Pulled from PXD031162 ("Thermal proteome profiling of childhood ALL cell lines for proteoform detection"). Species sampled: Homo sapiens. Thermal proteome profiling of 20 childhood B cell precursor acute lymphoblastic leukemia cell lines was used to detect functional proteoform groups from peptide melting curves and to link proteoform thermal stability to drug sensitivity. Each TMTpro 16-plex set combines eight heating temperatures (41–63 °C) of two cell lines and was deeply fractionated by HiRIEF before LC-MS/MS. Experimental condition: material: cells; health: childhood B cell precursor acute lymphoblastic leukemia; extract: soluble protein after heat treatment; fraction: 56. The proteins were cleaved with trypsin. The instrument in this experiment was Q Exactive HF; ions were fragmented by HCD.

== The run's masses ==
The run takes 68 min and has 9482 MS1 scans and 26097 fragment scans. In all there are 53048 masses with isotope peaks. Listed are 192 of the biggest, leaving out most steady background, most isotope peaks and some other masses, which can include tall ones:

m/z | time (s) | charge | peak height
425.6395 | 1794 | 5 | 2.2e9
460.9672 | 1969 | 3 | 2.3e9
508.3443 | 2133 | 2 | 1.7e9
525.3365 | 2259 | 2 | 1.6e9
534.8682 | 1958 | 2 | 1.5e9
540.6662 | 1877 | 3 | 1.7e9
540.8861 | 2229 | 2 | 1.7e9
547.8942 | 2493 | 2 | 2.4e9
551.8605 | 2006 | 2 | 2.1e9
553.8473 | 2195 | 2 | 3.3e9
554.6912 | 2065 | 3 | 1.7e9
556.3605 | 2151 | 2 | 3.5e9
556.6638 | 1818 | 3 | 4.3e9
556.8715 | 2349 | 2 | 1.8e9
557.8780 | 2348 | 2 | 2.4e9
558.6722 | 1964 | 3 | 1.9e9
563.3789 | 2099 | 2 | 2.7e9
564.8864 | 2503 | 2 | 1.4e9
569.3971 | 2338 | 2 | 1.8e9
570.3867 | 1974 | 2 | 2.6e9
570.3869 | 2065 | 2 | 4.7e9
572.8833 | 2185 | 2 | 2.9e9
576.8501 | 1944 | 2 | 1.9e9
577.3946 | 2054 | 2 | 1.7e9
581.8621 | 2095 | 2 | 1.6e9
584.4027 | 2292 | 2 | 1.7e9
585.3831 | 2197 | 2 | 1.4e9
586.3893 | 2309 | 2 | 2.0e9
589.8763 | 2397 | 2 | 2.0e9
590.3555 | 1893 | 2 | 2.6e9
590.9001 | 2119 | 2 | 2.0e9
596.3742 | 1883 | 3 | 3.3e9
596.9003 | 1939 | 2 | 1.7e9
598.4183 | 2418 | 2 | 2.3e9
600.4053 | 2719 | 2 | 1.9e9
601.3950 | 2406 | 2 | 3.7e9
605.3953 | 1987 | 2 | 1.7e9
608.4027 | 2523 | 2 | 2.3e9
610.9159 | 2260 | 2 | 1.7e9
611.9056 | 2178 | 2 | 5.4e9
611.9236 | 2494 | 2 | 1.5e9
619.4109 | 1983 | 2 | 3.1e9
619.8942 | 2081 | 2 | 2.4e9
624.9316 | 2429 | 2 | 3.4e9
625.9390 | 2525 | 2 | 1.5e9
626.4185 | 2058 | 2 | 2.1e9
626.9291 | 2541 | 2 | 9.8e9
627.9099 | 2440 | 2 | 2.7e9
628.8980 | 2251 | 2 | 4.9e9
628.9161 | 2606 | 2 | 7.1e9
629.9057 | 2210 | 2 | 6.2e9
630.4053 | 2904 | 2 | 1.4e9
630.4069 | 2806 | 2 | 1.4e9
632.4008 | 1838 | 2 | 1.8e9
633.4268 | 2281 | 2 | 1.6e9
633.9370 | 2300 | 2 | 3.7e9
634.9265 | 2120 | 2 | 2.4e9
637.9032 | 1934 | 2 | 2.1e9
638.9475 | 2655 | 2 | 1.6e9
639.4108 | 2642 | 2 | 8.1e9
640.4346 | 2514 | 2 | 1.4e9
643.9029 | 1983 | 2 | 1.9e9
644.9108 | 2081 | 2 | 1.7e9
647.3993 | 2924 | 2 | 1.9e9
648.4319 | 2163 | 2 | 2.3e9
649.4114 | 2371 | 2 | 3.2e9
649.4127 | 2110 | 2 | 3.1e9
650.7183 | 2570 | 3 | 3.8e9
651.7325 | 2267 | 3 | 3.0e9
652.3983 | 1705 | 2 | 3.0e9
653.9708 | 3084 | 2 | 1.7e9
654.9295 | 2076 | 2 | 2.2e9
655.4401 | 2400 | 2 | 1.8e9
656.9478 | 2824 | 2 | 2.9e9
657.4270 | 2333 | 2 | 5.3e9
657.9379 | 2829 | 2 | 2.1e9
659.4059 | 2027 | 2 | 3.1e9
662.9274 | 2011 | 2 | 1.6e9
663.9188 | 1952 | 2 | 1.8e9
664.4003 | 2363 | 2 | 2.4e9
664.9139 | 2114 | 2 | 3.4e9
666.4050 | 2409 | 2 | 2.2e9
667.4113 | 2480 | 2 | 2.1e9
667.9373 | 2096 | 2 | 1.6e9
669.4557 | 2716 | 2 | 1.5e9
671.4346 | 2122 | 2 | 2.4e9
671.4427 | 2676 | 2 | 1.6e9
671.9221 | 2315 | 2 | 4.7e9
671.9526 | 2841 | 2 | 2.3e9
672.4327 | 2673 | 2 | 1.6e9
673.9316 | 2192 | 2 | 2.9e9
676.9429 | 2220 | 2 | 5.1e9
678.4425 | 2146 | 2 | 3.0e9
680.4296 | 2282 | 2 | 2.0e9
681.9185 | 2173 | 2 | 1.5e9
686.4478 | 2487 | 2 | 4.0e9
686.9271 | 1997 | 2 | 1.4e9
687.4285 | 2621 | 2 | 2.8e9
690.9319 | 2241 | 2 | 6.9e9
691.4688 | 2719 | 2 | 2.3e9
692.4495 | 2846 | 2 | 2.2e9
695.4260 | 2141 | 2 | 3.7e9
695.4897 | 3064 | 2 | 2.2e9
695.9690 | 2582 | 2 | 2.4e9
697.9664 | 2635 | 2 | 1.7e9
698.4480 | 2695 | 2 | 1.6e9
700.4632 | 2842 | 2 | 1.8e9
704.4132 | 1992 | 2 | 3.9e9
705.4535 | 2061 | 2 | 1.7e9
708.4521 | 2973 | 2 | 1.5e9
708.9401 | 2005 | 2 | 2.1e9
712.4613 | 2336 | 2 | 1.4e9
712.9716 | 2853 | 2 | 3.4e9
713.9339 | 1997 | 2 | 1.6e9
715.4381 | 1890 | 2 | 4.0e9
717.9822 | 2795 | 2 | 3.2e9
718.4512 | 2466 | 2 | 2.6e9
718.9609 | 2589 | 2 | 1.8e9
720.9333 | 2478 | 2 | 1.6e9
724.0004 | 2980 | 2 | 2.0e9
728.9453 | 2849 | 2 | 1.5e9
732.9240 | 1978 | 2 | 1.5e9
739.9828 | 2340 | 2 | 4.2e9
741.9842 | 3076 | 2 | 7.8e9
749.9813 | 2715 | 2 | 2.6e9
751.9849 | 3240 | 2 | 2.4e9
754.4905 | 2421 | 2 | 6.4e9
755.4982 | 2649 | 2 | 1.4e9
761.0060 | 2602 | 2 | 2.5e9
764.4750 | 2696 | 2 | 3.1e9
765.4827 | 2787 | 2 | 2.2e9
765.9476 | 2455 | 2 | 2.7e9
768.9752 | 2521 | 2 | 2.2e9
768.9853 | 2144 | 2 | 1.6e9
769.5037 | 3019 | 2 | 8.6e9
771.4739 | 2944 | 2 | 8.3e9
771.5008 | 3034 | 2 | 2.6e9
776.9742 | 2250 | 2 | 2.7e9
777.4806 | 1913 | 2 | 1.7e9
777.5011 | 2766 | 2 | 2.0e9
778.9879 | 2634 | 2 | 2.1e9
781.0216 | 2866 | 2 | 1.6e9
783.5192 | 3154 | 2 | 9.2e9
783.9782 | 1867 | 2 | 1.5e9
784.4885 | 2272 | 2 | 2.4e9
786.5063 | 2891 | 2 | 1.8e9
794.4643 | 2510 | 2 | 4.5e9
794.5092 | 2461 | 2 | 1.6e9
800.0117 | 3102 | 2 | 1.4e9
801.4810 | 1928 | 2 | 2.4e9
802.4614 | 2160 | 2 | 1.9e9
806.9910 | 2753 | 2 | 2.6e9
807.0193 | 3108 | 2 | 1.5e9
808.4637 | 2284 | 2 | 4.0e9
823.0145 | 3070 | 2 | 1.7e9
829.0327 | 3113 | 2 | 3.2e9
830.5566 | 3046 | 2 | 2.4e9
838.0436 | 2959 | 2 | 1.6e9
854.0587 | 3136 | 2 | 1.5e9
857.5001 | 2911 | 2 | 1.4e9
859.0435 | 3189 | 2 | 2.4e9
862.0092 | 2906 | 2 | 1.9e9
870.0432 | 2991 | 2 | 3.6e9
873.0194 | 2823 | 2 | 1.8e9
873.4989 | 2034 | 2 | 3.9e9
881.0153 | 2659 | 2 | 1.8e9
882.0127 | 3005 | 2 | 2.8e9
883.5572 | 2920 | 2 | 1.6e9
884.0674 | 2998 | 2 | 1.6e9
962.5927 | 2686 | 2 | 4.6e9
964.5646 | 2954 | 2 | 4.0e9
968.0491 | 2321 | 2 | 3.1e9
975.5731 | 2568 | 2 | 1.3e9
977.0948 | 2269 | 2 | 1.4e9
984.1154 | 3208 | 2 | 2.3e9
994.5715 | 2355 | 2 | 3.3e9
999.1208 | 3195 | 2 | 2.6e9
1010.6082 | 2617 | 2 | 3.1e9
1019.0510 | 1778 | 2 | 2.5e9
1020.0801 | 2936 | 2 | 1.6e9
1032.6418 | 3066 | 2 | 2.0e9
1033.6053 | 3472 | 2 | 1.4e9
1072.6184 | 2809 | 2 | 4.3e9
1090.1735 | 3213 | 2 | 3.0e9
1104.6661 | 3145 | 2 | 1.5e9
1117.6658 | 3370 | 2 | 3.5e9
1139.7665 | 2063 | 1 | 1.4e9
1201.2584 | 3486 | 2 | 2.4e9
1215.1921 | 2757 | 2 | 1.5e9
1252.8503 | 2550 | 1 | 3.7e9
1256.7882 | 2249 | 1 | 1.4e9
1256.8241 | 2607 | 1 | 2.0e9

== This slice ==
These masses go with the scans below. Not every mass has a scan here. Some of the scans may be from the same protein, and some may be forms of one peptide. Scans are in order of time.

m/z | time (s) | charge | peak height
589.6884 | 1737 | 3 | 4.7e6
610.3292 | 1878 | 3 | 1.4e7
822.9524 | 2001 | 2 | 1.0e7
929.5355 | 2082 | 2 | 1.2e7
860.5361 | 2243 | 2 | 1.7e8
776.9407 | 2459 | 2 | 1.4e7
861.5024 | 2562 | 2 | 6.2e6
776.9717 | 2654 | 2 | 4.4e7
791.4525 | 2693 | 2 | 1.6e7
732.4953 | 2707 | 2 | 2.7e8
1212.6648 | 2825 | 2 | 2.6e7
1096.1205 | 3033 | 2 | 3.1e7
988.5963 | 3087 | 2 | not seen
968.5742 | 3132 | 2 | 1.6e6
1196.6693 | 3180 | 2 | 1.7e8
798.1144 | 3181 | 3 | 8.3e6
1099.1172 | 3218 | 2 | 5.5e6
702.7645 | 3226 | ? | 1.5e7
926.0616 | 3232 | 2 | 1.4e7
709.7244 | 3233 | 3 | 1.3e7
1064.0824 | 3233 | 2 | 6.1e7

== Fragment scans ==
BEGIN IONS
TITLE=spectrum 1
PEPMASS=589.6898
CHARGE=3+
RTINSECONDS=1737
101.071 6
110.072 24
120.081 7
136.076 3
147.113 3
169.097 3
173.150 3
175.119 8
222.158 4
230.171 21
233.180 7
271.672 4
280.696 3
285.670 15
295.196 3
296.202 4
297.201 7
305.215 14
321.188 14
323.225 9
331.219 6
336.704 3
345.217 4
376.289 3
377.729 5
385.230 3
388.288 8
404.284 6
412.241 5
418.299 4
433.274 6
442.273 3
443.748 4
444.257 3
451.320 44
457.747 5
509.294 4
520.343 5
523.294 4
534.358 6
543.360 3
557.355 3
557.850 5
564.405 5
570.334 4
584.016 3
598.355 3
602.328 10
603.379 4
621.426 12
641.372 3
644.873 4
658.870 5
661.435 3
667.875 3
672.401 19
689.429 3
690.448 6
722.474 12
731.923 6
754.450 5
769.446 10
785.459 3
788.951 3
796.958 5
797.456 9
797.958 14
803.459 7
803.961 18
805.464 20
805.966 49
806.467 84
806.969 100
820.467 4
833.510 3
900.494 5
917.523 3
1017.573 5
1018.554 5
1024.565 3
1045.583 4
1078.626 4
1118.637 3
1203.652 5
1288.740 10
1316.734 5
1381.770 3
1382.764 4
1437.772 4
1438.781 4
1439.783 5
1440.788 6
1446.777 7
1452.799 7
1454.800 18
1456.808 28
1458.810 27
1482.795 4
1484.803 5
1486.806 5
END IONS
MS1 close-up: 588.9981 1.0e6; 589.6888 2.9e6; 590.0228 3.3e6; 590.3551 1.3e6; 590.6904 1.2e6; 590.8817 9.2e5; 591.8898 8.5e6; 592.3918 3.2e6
Proposed sequence: [TMTpro]-VREPMQTGIK[TMTpro]
Probability: 0.99
Peak assignments: 101.071 -> imm Q, 280.696 -> b2 2+, 305.215 -> tag ion, 336.704 -> b3-NH3 2+, 345.217 -> b3 2+, 376.289 -> a1, 385.230 -> b4-NH3 2+, 404.284 -> b1, 451.320 -> y1, 523.294 -> b6 2+, 543.360 -> b2-NH3, 564.405 -> y2, 584.016 -> p-NH3 3+, 602.328 -> b8 2+, 621.426 -> y3, 658.870 -> b9 2+, 661.435 -> a3, 672.401 -> b3-NH3, 689.429 -> b3, 722.474 -> y4, 769.446 -> b4-NH3, 833.510 -> y5-NH3, 900.494 -> b5-NH3, 917.523 -> b5, 1045.583 -> b6, 1078.626 -> y7, 1203.652 -> b8, 1288.740 -> a9, 1316.734 -> b9

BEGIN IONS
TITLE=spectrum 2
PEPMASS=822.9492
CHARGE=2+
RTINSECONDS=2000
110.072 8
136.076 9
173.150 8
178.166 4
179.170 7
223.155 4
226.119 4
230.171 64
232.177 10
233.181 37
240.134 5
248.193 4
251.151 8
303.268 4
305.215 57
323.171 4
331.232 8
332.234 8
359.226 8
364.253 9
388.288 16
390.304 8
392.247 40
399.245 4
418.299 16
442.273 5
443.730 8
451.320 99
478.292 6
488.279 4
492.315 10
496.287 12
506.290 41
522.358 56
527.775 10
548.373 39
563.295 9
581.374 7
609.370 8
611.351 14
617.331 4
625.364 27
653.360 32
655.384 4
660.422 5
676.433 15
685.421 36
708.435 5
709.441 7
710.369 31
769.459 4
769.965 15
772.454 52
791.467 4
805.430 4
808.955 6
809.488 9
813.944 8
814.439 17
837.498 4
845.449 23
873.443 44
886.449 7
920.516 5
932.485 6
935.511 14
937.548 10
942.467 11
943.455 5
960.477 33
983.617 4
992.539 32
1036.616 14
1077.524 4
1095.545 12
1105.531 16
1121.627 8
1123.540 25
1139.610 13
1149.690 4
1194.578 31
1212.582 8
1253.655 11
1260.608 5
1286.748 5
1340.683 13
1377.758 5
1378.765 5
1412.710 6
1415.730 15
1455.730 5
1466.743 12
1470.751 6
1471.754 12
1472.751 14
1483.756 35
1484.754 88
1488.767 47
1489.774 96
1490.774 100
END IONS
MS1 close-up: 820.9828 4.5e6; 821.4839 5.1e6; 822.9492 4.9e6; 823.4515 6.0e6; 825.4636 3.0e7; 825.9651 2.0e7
Proposed sequence: [TMTpro]-SNFGYSYAK[TMTpro]
Probability: 0.99
Peak assignments: 136.076 -> imm Y, 305.215 -> tag ion, 364.253 -> a1, 392.247 -> b1, 451.320 -> y1, 478.292 -> a2, 488.279 -> b2-H2O, 506.290 -> b2, 522.358 -> y2, 625.364 -> a3, 653.360 -> b3, 685.421 -> y3, 772.454 -> y4, 813.944 -> p-H2O 2+, 814.439 -> p-NH3 2+, 845.449 -> a5, 873.443 -> b5, 932.485 -> a6, 935.511 -> y5, 942.467 -> b6-H2O, 943.455 -> b6-NH3, 960.477 -> b6, 992.539 -> y6, 1095.545 -> a7, 1105.531 -> b7-H2O, 1123.540 -> b7, 1139.610 -> y7, 1194.578 -> b8, 1253.655 -> y8

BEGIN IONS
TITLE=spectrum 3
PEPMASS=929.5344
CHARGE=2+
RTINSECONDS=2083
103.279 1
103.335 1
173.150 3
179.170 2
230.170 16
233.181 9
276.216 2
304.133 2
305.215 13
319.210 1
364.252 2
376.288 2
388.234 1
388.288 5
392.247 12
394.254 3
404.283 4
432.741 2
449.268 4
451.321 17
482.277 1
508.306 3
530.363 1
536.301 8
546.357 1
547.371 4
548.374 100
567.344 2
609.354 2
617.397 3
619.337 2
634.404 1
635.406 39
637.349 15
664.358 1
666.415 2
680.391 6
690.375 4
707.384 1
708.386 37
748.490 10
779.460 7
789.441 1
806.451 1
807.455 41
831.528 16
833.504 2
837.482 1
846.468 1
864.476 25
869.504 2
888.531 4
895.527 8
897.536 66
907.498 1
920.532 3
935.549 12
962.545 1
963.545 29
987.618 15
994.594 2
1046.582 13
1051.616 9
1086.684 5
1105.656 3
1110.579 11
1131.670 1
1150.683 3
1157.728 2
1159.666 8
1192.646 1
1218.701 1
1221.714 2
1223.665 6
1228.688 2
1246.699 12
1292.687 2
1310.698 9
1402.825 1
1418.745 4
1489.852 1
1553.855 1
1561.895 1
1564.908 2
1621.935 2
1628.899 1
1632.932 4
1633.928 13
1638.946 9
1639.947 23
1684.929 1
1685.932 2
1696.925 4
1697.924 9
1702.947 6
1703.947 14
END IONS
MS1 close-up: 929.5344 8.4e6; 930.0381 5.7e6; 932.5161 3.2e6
Proposed sequence: [TMTpro]-SGSTAVGVM[Oxidation]ISPK[TMTpro]
Probability: 0.99
Peak assignments: 304.133 -> int(GVM[Oxidation]), 305.215 -> tag ion, 364.252 -> a1, 392.247 -> b1, 449.268 -> b2, 451.321 -> y1, 508.306 -> a3, 530.363 -> y2-H2O, 536.301 -> b3, 548.374 -> y2, 609.354 -> a4, 617.397 -> y3-H2O, 619.337 -> b4-H2O, 635.406 -> y3, 637.349 -> b4, 680.391 -> a5, 690.375 -> b5-H2O, 708.386 -> b5, 748.490 -> y4, 779.460 -> a6, 789.441 -> b6-H2O, 807.455 -> b6, 831.528 -> y5-CH4SO, 846.468 -> b7-H2O, 864.476 -> b7, 895.527 -> y5, 897.536 -> p-CH4SO 2+, 920.532 -> p-H2O 2+, 935.549 -> a8, 963.545 -> b8, 987.618 -> y7-CH4SO, 994.594 -> y6, 1046.582 -> b9-CH4SO, 1051.616 -> y7, 1086.684 -> y8-CH4SO, 1110.579 -> b9, 1150.683 -> y8, 1157.728 -> y9-CH4SO, 1159.666 -> b10-CH4SO, 1221.714 -> y9, 1223.665 -> b10, 1246.699 -> b11-CH4SO, 1292.687 -> b11-H2O, 1310.698 -> b11, 1402.825 -> y12-CH4SO

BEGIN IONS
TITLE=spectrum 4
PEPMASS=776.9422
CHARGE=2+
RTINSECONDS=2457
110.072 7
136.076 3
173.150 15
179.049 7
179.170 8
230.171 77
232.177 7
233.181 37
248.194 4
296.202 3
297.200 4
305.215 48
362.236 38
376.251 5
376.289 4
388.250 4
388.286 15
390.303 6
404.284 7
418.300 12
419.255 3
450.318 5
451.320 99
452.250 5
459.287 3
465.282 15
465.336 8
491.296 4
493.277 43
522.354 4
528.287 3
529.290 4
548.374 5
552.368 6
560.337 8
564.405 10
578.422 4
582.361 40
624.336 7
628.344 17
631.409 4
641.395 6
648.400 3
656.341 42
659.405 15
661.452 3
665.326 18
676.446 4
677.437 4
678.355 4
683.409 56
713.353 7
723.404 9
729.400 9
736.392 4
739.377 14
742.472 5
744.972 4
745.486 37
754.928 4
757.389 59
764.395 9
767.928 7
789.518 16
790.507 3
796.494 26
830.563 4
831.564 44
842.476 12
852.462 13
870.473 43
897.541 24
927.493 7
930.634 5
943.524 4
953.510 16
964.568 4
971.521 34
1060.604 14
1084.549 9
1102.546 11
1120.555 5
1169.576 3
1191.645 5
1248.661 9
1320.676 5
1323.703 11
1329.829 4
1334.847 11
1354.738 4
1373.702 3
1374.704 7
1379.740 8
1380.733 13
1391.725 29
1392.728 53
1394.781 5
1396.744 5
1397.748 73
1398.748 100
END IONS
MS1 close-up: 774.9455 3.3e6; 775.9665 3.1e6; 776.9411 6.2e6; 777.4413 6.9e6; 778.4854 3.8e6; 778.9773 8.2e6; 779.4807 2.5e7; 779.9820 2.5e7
Proposed sequence: [TMTpro]-GMYTLTMK[TMTpro]
Probability: 0.99
Peak assignments: 136.076 -> imm Y, 305.215 -> tag ion, 362.236 -> b1, 451.320 -> y1, 465.282 -> a2, 493.277 -> b2, 582.361 -> y2, 628.344 -> a3, 656.341 -> b3, 683.409 -> y3, 739.377 -> b4-H2O, 757.389 -> b4, 767.928 -> p-H2O 2+, 796.494 -> y4, 842.476 -> a5, 852.462 -> b5-H2O, 870.473 -> b5, 897.541 -> y5, 943.524 -> a6, 953.510 -> b6-H2O, 971.521 -> b6, 1060.604 -> y6, 1084.549 -> b7-H2O, 1191.645 -> y7

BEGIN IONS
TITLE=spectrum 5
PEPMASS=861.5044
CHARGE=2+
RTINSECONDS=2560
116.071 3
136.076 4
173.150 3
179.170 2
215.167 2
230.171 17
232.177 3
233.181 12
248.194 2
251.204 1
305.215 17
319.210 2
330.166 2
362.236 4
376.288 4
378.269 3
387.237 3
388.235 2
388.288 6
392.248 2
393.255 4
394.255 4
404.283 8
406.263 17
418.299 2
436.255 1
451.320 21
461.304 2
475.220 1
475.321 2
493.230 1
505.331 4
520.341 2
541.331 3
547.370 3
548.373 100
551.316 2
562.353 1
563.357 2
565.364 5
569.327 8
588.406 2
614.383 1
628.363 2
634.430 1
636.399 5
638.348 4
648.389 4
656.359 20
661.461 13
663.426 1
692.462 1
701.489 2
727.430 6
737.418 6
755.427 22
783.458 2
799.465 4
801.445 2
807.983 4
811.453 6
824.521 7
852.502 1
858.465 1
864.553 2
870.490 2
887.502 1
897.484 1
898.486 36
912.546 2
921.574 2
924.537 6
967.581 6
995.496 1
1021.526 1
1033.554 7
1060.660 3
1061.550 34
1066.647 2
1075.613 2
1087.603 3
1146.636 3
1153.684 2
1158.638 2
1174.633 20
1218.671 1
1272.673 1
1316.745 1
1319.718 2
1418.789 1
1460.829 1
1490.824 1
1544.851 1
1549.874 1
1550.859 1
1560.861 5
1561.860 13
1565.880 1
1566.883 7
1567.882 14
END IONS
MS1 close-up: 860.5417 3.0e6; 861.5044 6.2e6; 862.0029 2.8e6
Proposed sequence: [TMTpro]-TYSVE[Methyl]YLPK[TMTpro]
Probability: 0.90
Peak assignments: 136.076 -> imm Y, 305.215 -> tag ion, 330.166 -> int(SVE[Methyl]), 378.269 -> a1, 406.263 -> b1, 451.320 -> y1, 493.230 -> int(YSVE[Methyl]), 541.331 -> a2, 548.373 -> y2, 551.316 -> b2-H2O, 569.327 -> b2, 628.363 -> a3, 638.348 -> b3-H2O, 656.359 -> b3, 661.461 -> y3, 727.430 -> a4, 737.418 -> b4-H2O, 755.427 -> b4, 824.521 -> y4, 852.502 -> p-H2O 2+, 870.490 -> a5, 898.486 -> b5, 967.581 -> y5, 1033.554 -> a6, 1061.550 -> b6, 1066.647 -> y6, 1146.636 -> a7, 1153.684 -> y7, 1174.633 -> b7, 1316.745 -> y8

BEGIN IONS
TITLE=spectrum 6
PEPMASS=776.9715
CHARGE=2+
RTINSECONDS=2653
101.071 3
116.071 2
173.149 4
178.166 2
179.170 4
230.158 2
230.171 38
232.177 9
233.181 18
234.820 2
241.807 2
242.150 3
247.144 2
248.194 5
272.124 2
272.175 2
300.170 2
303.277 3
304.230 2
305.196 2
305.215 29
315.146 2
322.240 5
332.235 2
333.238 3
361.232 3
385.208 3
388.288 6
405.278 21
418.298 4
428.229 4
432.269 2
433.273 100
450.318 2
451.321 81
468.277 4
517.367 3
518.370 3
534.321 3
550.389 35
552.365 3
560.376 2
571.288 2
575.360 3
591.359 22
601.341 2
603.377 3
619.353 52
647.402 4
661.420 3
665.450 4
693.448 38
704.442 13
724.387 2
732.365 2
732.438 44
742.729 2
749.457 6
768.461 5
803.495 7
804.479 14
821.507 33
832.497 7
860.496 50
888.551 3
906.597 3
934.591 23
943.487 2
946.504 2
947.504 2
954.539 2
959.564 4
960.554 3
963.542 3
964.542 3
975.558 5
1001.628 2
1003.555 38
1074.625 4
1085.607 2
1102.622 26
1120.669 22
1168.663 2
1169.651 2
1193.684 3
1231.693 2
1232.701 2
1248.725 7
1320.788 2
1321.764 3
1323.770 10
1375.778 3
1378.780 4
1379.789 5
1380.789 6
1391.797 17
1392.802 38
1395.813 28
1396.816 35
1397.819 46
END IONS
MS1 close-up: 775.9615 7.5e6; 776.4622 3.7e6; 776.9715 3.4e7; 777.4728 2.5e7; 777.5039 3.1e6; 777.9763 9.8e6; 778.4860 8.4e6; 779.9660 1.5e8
Proposed sequence: [TMTpro]-QWLQE[Methyl]VK[TMTpro]
Probability: 0.90
Peak assignments: 101.071 -> imm Q, 242.150 -> int(LQ), 272.124 -> int(QE[Methyl]), 272.175 -> int(WL-CO), 300.170 -> int(WL), 305.215 -> tag ion, 385.208 -> int(LQE[Methyl]), 405.278 -> a1, 428.229 -> int(WLQ), 433.273 -> b1, 451.321 -> y1, 550.389 -> y2, 571.288 -> int(WLQE[Methyl]), 591.359 -> a2, 601.341 -> b2-H2O, 619.353 -> b2, 693.448 -> y3, 704.442 -> a3, 732.438 -> b3, 768.461 -> p-NH3 2+, 803.495 -> y4-H2O, 804.479 -> y4-NH3, 821.507 -> y4, 832.497 -> a4, 860.496 -> b4, 934.591 -> y5, 975.558 -> a5, 1003.555 -> b5, 1074.625 -> a6, 1085.607 -> b6-NH3, 1102.622 -> b6, 1120.669 -> y6

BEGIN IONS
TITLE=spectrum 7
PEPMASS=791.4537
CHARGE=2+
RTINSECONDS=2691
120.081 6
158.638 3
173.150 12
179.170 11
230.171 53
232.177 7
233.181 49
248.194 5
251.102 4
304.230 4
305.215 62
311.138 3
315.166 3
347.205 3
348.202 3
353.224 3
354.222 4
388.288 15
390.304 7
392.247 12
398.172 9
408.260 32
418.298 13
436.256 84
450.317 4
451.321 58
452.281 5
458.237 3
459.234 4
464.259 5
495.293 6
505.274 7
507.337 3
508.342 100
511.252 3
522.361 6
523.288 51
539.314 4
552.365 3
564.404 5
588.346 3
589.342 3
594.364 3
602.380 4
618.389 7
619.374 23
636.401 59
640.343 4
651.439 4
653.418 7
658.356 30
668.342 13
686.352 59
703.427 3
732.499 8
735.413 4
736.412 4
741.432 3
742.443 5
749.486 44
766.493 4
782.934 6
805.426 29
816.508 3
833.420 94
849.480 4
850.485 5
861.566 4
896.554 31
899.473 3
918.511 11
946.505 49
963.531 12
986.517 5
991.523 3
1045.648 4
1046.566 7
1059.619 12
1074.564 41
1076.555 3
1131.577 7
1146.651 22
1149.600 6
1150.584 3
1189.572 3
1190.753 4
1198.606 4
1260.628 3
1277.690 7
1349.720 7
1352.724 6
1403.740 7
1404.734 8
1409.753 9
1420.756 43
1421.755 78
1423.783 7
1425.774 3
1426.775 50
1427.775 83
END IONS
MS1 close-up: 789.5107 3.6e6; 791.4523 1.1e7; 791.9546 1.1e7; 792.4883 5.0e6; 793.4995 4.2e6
Proposed sequence: [TMTpro]-MSYFLQGK[TMTpro]
Probability: 0.99
Peak assignments: 120.081 -> imm F, 251.102 -> int(SY), 305.215 -> tag ion, 311.138 -> int(YF), 398.172 -> int(SYF), 408.260 -> a1, 436.256 -> b1, 451.321 -> y1, 495.293 -> a2, 505.274 -> b2-H2O, 508.342 -> y2, 523.288 -> b2, 618.389 -> y3-H2O, 619.374 -> y3-NH3, 636.401 -> y3, 658.356 -> a3, 668.342 -> b3-H2O, 686.352 -> b3, 749.486 -> y4, 782.934 -> p-NH3 2+, 805.426 -> a4, 833.420 -> b4, 896.554 -> y5, 918.511 -> a5, 946.505 -> b5, 1046.566 -> a6, 1059.619 -> y6, 1074.564 -> b6, 1131.577 -> b7, 1146.651 -> y7

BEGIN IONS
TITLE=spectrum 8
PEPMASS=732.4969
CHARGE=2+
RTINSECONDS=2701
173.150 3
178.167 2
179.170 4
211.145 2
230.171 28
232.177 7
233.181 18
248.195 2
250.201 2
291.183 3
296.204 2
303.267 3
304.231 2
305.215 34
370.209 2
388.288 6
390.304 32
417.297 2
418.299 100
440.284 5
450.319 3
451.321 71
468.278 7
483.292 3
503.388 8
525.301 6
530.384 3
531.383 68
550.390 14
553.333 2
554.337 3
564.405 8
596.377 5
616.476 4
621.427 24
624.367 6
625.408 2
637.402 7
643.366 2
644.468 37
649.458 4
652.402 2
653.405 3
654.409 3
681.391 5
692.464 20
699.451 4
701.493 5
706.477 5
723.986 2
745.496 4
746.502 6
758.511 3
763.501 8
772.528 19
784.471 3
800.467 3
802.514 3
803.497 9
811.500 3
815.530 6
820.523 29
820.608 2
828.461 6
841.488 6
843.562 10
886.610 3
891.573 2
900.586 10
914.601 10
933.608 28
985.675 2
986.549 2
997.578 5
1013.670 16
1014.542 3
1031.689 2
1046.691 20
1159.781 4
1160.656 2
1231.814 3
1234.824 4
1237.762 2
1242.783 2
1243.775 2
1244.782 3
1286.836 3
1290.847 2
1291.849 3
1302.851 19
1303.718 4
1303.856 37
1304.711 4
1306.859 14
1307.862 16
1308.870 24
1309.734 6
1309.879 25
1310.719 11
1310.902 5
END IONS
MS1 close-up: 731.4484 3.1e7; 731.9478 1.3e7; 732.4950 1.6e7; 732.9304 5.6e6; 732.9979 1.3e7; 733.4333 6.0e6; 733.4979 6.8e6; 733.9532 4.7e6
Proposed sequence: [TMTpro]-LIIQAGIK[TMTpro]
Probability: 0.99
Peak assignments: 305.215 -> tag ion, 370.209 -> int(IQAG), 390.304 -> a1, 418.299 -> b1, 451.321 -> y1, 503.388 -> a2, 531.383 -> b2, 564.405 -> y2, 616.476 -> a3, 621.427 -> y3, 644.468 -> b3, 692.464 -> y4, 723.986 -> p-NH3 2+, 772.528 -> b4, 803.497 -> y5-NH3, 820.523 -> y5, 843.562 -> b5, 900.586 -> b6, 933.608 -> y6, 985.675 -> a7, 1013.670 -> b7, 1046.691 -> y7

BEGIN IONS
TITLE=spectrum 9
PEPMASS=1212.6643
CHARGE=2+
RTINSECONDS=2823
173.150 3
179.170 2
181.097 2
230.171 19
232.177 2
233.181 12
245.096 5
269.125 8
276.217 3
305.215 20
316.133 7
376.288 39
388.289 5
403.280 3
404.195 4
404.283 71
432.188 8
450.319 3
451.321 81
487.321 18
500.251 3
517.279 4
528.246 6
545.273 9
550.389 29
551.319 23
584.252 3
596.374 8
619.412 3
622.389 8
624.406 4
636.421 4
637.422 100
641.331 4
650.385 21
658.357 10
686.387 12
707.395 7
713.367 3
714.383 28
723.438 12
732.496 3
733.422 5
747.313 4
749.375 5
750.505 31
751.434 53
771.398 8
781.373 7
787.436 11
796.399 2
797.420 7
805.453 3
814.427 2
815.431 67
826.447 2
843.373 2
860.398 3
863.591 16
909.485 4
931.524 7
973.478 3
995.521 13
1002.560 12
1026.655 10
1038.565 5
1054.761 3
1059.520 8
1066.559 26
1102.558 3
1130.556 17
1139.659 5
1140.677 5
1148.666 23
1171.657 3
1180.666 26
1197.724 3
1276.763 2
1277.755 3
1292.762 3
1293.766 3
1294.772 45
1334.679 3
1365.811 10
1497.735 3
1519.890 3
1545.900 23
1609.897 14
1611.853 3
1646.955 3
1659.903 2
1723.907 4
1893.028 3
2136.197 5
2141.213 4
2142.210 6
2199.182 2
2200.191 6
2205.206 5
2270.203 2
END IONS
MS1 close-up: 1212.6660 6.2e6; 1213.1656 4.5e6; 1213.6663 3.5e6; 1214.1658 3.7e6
Proposed sequence: [TMTpro]-VM[Oxidation]YTPM[Oxidation]APGNYLISVK[TMTpro]
Probability: 0.99
Peak assignments: 245.096 -> int(PM[Oxidation]), 269.125 -> int(PGN), 305.215 -> tag ion, 316.133 -> int(PM[Oxidation]A), 376.288 -> a1, 404.283 -> b1, 432.188 -> int(PGNY), 451.321 -> y1, 487.321 -> b2-CH4SO, 545.273 -> int(PGNYL), 550.389 -> y2, 551.319 -> b2, 584.252 -> int(PM[Oxidation]APGN), 619.412 -> y3-H2O, 637.422 -> y3, 650.385 -> b3-CH4SO, 658.357 -> int(PGNYLI), 686.387 -> a3, 714.383 -> b3, 732.496 -> y4-H2O, 750.505 -> y4, 751.434 -> b4-CH4SO, 787.436 -> a4, 797.420 -> b4-H2O, 805.453 -> y12 2+, 815.431 -> b4, 863.591 -> y5, 995.521 -> b6-CH4SO, 1026.655 -> y6, 1059.520 -> b6, 1066.559 -> b7-CH4SO, 1102.558 -> a7, 1130.556 -> b7, 1180.666 -> p-CH4SO 2+, 1197.724 -> y8, 1276.763 -> y9-H2O, 1277.755 -> y9-NH3, 1294.772 -> y9, 1334.679 -> b10-CH4SO, 1365.811 -> y10, 1497.735 -> b11-CH4SO, 1545.900 -> y12-CH4SO, 1609.897 -> y12, 1646.955 -> y13-CH4SO, 1723.907 -> b13-CH4SO

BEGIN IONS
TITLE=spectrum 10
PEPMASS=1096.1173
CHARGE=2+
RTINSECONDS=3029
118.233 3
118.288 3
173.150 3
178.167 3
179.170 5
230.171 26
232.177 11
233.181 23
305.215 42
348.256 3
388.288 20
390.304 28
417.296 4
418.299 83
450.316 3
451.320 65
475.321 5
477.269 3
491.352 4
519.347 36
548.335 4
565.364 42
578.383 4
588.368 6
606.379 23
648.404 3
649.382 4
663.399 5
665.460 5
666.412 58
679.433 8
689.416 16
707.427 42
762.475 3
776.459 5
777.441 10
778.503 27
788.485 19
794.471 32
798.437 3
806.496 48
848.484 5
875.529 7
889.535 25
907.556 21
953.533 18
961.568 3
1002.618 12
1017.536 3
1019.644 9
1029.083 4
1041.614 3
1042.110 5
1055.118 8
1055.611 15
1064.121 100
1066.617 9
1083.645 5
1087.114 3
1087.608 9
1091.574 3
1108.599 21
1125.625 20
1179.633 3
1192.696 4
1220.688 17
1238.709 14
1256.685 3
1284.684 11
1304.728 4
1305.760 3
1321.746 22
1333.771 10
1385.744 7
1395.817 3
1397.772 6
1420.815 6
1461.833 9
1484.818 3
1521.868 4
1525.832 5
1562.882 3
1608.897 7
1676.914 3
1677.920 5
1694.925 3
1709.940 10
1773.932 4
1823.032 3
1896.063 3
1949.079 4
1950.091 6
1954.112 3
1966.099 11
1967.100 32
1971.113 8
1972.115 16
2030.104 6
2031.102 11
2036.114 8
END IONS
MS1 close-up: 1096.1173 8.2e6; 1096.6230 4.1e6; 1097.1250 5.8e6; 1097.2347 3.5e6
Proposed sequence: [TMTpro]-LTSTVM[Oxidation]LW[Dioxidation]LQTNK[TMTpro]
Probability: 0.90
Peak assignments: 305.215 -> tag ion, 390.304 -> a1, 418.299 -> b1, 451.320 -> y1, 491.352 -> a2, 519.347 -> b2, 548.335 -> y2-NH3, 565.364 -> y2, 578.383 -> a3, 588.368 -> b3-H2O, 606.379 -> b3, 648.404 -> y3-H2O, 649.382 -> y3-NH3, 666.412 -> y3, 679.433 -> a4, 689.416 -> b4-H2O, 707.427 -> b4, 776.459 -> y4-H2O, 777.441 -> y4-NH3, 778.503 -> a5, 788.485 -> b5-H2O, 794.471 -> y4, 806.496 -> b5, 889.535 -> b6-CH4SO, 907.556 -> y5, 953.533 -> b6, 1002.618 -> b7-CH4SO, 1064.121 -> p-CH4SO 2+, 1066.617 -> b7, 1087.114 -> p-H2O 2+, 1087.608 -> p-NH3 2+, 1108.599 -> y6-NH3, 1125.625 -> y6, 1220.688 -> y7-H2O, 1238.709 -> y7, 1256.685 -> a8, 1284.684 -> b8, 1321.746 -> y8-CH4SO, 1333.771 -> b9-CH4SO, 1385.744 -> y8, 1397.772 -> b9, 1420.815 -> y9-CH4SO, 1461.833 -> b10-CH4SO, 1484.818 -> y9, 1521.868 -> y10-CH4SO, 1525.832 -> b10, 1562.882 -> b11-CH4SO, 1608.897 -> y11-CH4SO, 1676.914 -> b12-CH4SO, 1677.920 -> b12-CH4SO isotope, 1709.940 -> y12-CH4SO, 1773.932 -> y12

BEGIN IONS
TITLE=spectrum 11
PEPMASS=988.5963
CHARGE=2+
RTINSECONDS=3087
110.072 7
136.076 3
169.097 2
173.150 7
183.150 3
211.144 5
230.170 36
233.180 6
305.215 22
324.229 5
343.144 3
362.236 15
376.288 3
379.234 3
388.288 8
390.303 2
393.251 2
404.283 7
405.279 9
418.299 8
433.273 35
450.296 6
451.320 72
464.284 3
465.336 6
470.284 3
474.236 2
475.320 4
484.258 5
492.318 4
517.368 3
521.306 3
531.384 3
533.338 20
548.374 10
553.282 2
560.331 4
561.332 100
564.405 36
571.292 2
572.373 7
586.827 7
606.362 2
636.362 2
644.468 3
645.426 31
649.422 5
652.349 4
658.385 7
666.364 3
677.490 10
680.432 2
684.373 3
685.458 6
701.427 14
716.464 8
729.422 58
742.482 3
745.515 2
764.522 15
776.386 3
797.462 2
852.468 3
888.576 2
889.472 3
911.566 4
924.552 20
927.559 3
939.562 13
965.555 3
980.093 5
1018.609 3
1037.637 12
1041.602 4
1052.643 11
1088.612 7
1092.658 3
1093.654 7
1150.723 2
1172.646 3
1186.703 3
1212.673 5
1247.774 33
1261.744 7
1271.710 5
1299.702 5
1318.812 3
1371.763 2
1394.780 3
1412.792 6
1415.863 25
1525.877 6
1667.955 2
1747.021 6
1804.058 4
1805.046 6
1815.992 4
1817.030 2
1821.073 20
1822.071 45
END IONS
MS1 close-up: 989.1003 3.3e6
Proposed sequence: [TMTpro]-GAQPAPLLC[Propionamide]SVLK[TMTpro]
Probability: 0.70
Peak assignments: 169.097 -> int(PA), 183.150 -> int(PL-CO), 211.144 -> int(PL), 305.215 -> tag ion, 324.229 -> int(PLL), 362.236 -> b1, 379.234 -> int(PAPL), 405.279 -> a2, 433.273 -> b2, 451.320 -> y1, 474.236 -> int(LC[Propionamide]SV), 492.318 -> int(PAPLL), 533.338 -> a3, 561.332 -> b3, 564.405 -> y2, 658.385 -> b4, 666.364 -> int(PAPLLC[Propionamide]), 684.373 -> int(PLLC[Propionamide]SV), 701.427 -> a5, 729.422 -> b5, 911.566 -> a7, 924.552 -> y5, 939.562 -> b7, 980.093 -> p-NH3 2+, 1037.637 -> y6, 1052.643 -> b8, 1150.723 -> y7, 1247.774 -> y8, 1318.812 -> y9, 1394.780 -> b11-H2O, 1412.792 -> b11, 1415.863 -> y10, 1525.877 -> b12

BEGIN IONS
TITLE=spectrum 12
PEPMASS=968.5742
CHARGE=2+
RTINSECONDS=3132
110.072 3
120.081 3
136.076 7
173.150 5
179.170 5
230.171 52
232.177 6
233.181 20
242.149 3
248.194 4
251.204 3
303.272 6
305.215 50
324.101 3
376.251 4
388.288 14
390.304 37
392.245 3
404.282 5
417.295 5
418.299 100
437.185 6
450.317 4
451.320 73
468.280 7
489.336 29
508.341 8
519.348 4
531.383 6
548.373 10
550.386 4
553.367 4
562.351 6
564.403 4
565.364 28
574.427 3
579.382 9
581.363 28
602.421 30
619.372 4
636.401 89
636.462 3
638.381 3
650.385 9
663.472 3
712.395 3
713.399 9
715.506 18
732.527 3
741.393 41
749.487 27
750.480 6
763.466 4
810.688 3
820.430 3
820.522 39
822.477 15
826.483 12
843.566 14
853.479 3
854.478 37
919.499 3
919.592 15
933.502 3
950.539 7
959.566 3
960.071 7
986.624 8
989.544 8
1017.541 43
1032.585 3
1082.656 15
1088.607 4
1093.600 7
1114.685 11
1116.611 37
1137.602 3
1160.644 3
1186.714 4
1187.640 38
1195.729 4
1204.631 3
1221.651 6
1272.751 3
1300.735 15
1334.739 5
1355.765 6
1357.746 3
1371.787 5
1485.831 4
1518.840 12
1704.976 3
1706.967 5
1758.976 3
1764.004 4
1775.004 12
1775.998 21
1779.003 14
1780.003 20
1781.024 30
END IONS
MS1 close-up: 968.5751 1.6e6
Proposed sequence: [TMTpro]-LYC[Carbamidomethyl]IYVAIGQK[TMTpro]
Probability: 0.90
Peak assignments: 136.076 -> imm Y, 242.149 -> int(AIG), 305.215 -> tag ion, 324.101 -> int(YC[Carbamidomethyl]), 390.304 -> a1, 418.299 -> b1, 437.185 -> int(YC[Carbamidomethyl]I), 451.320 -> y1, 553.367 -> a2, 562.351 -> y2-NH3, 579.382 -> y2, 581.363 -> b2, 619.372 -> y3-NH3, 636.401 -> y3, 713.399 -> a3, 741.393 -> b3, 749.487 -> y4, 820.522 -> y5, 826.483 -> a4, 854.478 -> b4, 919.592 -> y6, 959.566 -> p-H2O 2+, 960.071 -> p-H2O 2+ isotope, 989.544 -> a5, 1017.541 -> b5, 1082.656 -> y7, 1116.611 -> b6, 1187.640 -> b7, 1195.729 -> y8, 1300.735 -> b8, 1355.765 -> y9, 1357.746 -> b9, 1518.840 -> y10

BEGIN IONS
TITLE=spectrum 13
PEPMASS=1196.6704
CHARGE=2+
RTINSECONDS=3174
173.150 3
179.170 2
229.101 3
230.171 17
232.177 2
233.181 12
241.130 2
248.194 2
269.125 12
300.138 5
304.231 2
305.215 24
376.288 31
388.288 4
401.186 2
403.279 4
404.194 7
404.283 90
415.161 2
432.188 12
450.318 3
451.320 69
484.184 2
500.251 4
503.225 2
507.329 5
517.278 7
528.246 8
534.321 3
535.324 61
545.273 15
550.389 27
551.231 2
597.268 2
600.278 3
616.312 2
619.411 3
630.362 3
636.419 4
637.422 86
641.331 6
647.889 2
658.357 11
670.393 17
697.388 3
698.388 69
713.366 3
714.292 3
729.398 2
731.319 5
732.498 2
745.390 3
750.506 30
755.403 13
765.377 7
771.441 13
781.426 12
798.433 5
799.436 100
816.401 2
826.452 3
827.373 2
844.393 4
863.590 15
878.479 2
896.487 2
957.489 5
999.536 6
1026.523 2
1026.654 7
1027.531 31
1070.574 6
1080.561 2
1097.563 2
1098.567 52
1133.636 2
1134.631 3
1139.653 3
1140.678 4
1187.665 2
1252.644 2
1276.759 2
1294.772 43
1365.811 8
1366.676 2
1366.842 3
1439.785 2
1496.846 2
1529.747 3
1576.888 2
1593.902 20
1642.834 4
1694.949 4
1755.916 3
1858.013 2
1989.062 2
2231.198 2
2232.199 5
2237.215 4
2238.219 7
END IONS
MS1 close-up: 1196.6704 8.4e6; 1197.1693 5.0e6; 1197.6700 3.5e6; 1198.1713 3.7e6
Relative to scan 9, this peptide measures about 31.99 Da lighter. Recurring here: scan 9's y1, y2, y3, y4, y5, y6, y9 and y10. Shifted by that mass: that scan's b6 to 1027.531, b7 to 1098.567.
Proposed sequence: [TMTpro]-VMYTPMAPGNYLISVK[TMTpro]
Probability: 0.99
Peak assignments: 229.101 -> int(PM), 269.125 -> int(PGN), 300.138 -> int(PMA), 305.215 -> tag ion, 376.288 -> a1, 401.186 -> int(TPMA), 404.283 -> b1, 432.188 -> int(PGNY), 451.320 -> y1, 507.329 -> a2, 535.324 -> b2, 545.273 -> int(PGNYL), 550.389 -> y2, 619.411 -> y3-H2O, 637.422 -> y3, 647.889 -> y9 2+, 658.357 -> int(PGNYLI), 670.393 -> a3, 698.388 -> b3, 732.498 -> y4-H2O, 750.506 -> y4, 771.441 -> a4, 781.426 -> b4-H2O, 799.436 -> b4, 863.590 -> y5, 878.479 -> b5-H2O, 896.487 -> b5, 999.536 -> a6, 1026.654 -> y6, 1027.531 -> b6, 1070.574 -> a7, 1080.561 -> b7-H2O, 1098.567 -> b7, 1187.665 -> p-H2O 2+, 1252.644 -> b9, 1276.759 -> y9-H2O, 1294.772 -> y9, 1365.811 -> y10, 1366.676 -> b10, 1496.846 -> y11, 1529.747 -> b11, 1576.888 -> y12-NH3, 1593.902 -> y12, 1642.834 -> b12, 1694.949 -> y13, 1755.916 -> b13, 1858.013 -> y14, 1989.062 -> y15

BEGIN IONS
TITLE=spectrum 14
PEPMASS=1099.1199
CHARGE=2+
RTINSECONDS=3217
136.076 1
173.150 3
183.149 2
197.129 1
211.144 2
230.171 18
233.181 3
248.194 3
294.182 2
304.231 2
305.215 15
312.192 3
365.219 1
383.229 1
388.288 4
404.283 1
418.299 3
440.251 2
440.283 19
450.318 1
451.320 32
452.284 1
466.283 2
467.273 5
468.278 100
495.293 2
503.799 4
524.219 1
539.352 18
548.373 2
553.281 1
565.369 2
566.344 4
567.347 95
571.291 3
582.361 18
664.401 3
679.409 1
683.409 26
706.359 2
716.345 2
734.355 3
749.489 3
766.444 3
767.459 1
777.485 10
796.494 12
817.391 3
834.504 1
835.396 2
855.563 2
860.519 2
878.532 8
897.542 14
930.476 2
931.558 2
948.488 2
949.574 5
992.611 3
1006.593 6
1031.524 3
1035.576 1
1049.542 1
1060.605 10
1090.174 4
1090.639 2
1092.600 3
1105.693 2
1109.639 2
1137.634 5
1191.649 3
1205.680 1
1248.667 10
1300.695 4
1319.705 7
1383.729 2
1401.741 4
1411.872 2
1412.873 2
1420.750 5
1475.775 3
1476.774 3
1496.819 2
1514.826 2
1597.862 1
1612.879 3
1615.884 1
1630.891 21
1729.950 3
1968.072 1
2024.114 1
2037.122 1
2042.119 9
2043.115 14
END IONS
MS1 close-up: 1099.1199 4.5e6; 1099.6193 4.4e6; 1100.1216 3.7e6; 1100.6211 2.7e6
Against scan 4, this peptide measures about 644.36 Da heavier. Recurring here: that scan's y1, y2, y3, y4, y5, y6 and y7. Shifted by that mass: that scan's b1 to 1006.593 (b7 here), b2 to 1137.634 (b8 here), b3 to 1300.695 (b9 here), b4 to 1401.741 (b10 here), b5 to 1514.826 (b11 here).
Proposed sequence: [TMTpro]-YVPLTAGMYTLTMK[TMTpro]
Probability: 0.99
Peak assignments: 136.076 -> imm Y, 183.149 -> int(PL-CO), 197.129 -> int(VP), 211.144 -> int(PL), 294.182 -> int(PLT-H2O), 305.215 -> tag ion, 312.192 -> int(PLT), 383.229 -> int(PLTA), 440.251 -> int(PLTAG), 440.283 -> a1, 451.320 -> y1, 468.278 -> b1, 539.352 -> a2, 567.347 -> b2, 571.291 -> int(PLTAGM), 582.361 -> y2, 664.401 -> b3, 683.409 -> y3, 749.489 -> a4, 777.485 -> b4, 796.494 -> y4, 860.519 -> b5-H2O, 878.532 -> b5, 897.542 -> y5, 931.558 -> b6-H2O, 949.574 -> b6, 1006.593 -> b7, 1060.605 -> y6, 1109.639 -> a8, 1137.634 -> b8, 1191.649 -> y7, 1248.667 -> y8, 1300.695 -> b9, 1319.705 -> y9, 1383.729 -> b10-H2O, 1401.741 -> b10, 1420.750 -> y10, 1496.819 -> b11-H2O, 1514.826 -> b11, 1597.862 -> b12-H2O, 1612.879 -> y12-H2O, 1615.884 -> b12, 1630.891 -> y12, 1729.950 -> y13

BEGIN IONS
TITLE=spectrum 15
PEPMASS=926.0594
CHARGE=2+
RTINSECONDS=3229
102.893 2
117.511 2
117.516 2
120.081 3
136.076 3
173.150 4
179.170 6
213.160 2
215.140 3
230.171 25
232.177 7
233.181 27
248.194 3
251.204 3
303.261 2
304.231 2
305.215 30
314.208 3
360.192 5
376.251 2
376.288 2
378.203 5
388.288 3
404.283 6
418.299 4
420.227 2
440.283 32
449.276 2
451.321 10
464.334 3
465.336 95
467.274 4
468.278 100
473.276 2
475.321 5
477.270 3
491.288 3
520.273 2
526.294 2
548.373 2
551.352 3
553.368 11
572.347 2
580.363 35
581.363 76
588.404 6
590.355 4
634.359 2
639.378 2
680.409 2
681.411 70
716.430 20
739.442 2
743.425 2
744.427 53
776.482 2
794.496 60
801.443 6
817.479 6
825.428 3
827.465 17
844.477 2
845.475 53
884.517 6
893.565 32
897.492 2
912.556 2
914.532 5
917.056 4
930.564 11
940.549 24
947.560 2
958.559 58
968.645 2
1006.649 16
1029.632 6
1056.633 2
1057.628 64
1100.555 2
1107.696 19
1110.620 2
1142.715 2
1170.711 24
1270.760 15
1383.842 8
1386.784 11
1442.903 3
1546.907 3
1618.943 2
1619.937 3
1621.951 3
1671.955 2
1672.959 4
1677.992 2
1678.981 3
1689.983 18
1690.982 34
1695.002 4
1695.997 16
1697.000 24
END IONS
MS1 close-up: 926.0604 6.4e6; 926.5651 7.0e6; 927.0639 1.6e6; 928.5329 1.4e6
Proposed sequence: unidentified

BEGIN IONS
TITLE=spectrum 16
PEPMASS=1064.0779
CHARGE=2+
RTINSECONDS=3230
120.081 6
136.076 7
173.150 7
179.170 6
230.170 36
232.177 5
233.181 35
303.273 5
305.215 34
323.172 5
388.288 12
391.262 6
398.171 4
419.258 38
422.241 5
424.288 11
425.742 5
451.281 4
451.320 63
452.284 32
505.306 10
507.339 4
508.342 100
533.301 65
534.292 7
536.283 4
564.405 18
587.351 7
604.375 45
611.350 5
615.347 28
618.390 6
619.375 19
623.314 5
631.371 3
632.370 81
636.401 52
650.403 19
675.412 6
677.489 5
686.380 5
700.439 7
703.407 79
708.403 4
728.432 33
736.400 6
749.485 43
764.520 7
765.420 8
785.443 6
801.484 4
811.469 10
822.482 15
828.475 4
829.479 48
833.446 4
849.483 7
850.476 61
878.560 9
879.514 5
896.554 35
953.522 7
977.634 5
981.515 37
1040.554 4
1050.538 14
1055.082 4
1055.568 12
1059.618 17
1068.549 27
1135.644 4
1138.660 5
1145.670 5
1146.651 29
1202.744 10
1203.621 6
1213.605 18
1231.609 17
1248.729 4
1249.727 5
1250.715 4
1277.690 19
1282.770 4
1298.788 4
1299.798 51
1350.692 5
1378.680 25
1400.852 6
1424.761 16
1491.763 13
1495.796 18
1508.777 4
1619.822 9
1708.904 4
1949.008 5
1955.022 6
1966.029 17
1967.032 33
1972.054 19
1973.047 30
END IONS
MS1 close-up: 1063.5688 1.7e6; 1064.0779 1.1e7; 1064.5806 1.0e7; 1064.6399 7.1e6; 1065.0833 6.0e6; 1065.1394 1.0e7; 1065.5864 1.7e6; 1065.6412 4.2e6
Compared with scan 7, this peptide measures about 545.25 Da heavier. The peaks in common include scan 7's y1, y2, y3, y4, y5, y6 and y7. Moved by the same mass: that scan's b1 to 981.515 (b6 here), b2 to 1068.549 (b7 here), b3 to 1231.609 (b8 here), b4 to 1378.680 (b9 here), b5 to 1491.763 (b10 here).
Proposed sequence: [TMTpro]-NNVAFMSYFLQGK[TMTpro]
Probability: 0.90
Peak assignments: 120.081 -> imm F, 136.076 -> imm Y, 305.215 -> tag ion, 391.262 -> a1, 398.171 -> int(SYF), 419.258 -> b1, 451.320 -> y1, 505.306 -> a2, 508.342 -> y2, 533.301 -> b2, 604.375 -> a3, 615.347 -> b3-NH3, 618.390 -> y3-H2O, 619.375 -> y3-NH3, 632.370 -> b3, 636.401 -> y3, 675.412 -> a4, 686.380 -> b4-NH3, 703.407 -> b4, 749.485 -> y4, 822.482 -> a5, 833.446 -> b5-NH3, 850.476 -> b5, 896.554 -> y5, 953.522 -> a6, 981.515 -> b6, 1040.554 -> a7, 1050.538 -> b7-H2O, 1055.082 -> p-H2O 2+, 1055.568 -> p-NH3 2+, 1059.618 -> y6, 1068.549 -> b7, 1146.651 -> y7, 1203.621 -> a8, 1213.605 -> b8-H2O, 1231.609 -> b8, 1277.690 -> y8, 1350.692 -> a9, 1378.680 -> b9, 1424.761 -> y9, 1491.763 -> b10, 1495.796 -> y10, 1619.822 -> b11, 1708.904 -> y12

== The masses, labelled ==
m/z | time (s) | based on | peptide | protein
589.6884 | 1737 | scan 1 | [TMTpro]-VREPMQTGIK[TMTpro] | ATP5F1A
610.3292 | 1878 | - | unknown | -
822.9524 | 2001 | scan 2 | [TMTpro]-SNFGYSYAK[TMTpro] | GFUS
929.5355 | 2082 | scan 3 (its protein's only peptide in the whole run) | [TMTpro]-SGSTAVGVM[Oxidation]ISPK[TMTpro] | PPM1B (rests on one peptide)
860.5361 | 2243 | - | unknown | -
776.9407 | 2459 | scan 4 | [TMTpro]-GMYTLTMK[TMTpro] | FLNB
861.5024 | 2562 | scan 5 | [TMTpro]-TYSVE[Methyl]YLPK[TMTpro] | FLNB
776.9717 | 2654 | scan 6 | [TMTpro]-QWLQE[Methyl]VK[TMTpro] | GOT2
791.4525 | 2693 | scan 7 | [TMTpro]-MSYFLQGK[TMTpro] | COPB2
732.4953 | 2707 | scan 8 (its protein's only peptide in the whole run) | [TMTpro]-LIIQAGIK[TMTpro] | DCTD (rests on one peptide)
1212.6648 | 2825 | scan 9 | [TMTpro]-VM[Oxidation]YTPM[Oxidation]APGNYLISVK[TMTpro] | FLNB
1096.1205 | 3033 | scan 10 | [TMTpro]-LTSTVM[Oxidation]LW[Dioxidation]LQTNK[TMTpro] | CAPZB
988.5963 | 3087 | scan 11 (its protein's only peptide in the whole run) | [TMTpro]-GAQPAPLLC[Propionamide]SVLK[TMTpro] (uncertain) | LRRC41, if the peptide is right (rests on one peptide)
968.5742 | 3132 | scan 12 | [TMTpro]-LYC[Carbamidomethyl]IYVAIGQK[TMTpro] | ATP5F1A
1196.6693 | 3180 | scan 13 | [TMTpro]-VMYTPMAPGNYLISVK[TMTpro] | FLNB
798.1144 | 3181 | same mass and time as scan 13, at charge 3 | [TMTpro]-VMYTPMAPGNYLISVK[TMTpro] | FLNB
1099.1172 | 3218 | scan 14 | [TMTpro]-YVPLTAGMYTLTMK[TMTpro] | FLNB
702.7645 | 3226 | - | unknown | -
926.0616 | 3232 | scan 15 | unknown | -
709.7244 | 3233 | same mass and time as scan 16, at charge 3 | [TMTpro]-NNVAFMSYFLQGK[TMTpro] | COPB2
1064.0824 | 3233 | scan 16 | [TMTpro]-NNVAFMSYFLQGK[TMTpro] | COPB2

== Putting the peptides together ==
- Scans 1 and 12: 2 peptides of ATP synthase F(1) complex subunit alpha, mitochondrial (ATP5F1A, P25705). These scans cover residues 185-194 and 242-252 of its 553 residues.
- Scans 4, 5, 9, 13 and 14: 4 peptides of Filamin-B (FLNB, O75369). These scans cover residues 314-322, 1194-1207 and 2440-2455 of its 2602 residues.
- Scans 7 and 16: 2 peptides of Coatomer subunit beta' (COPB2, P35606). These scans cover residues 725-737 of its 906 residues.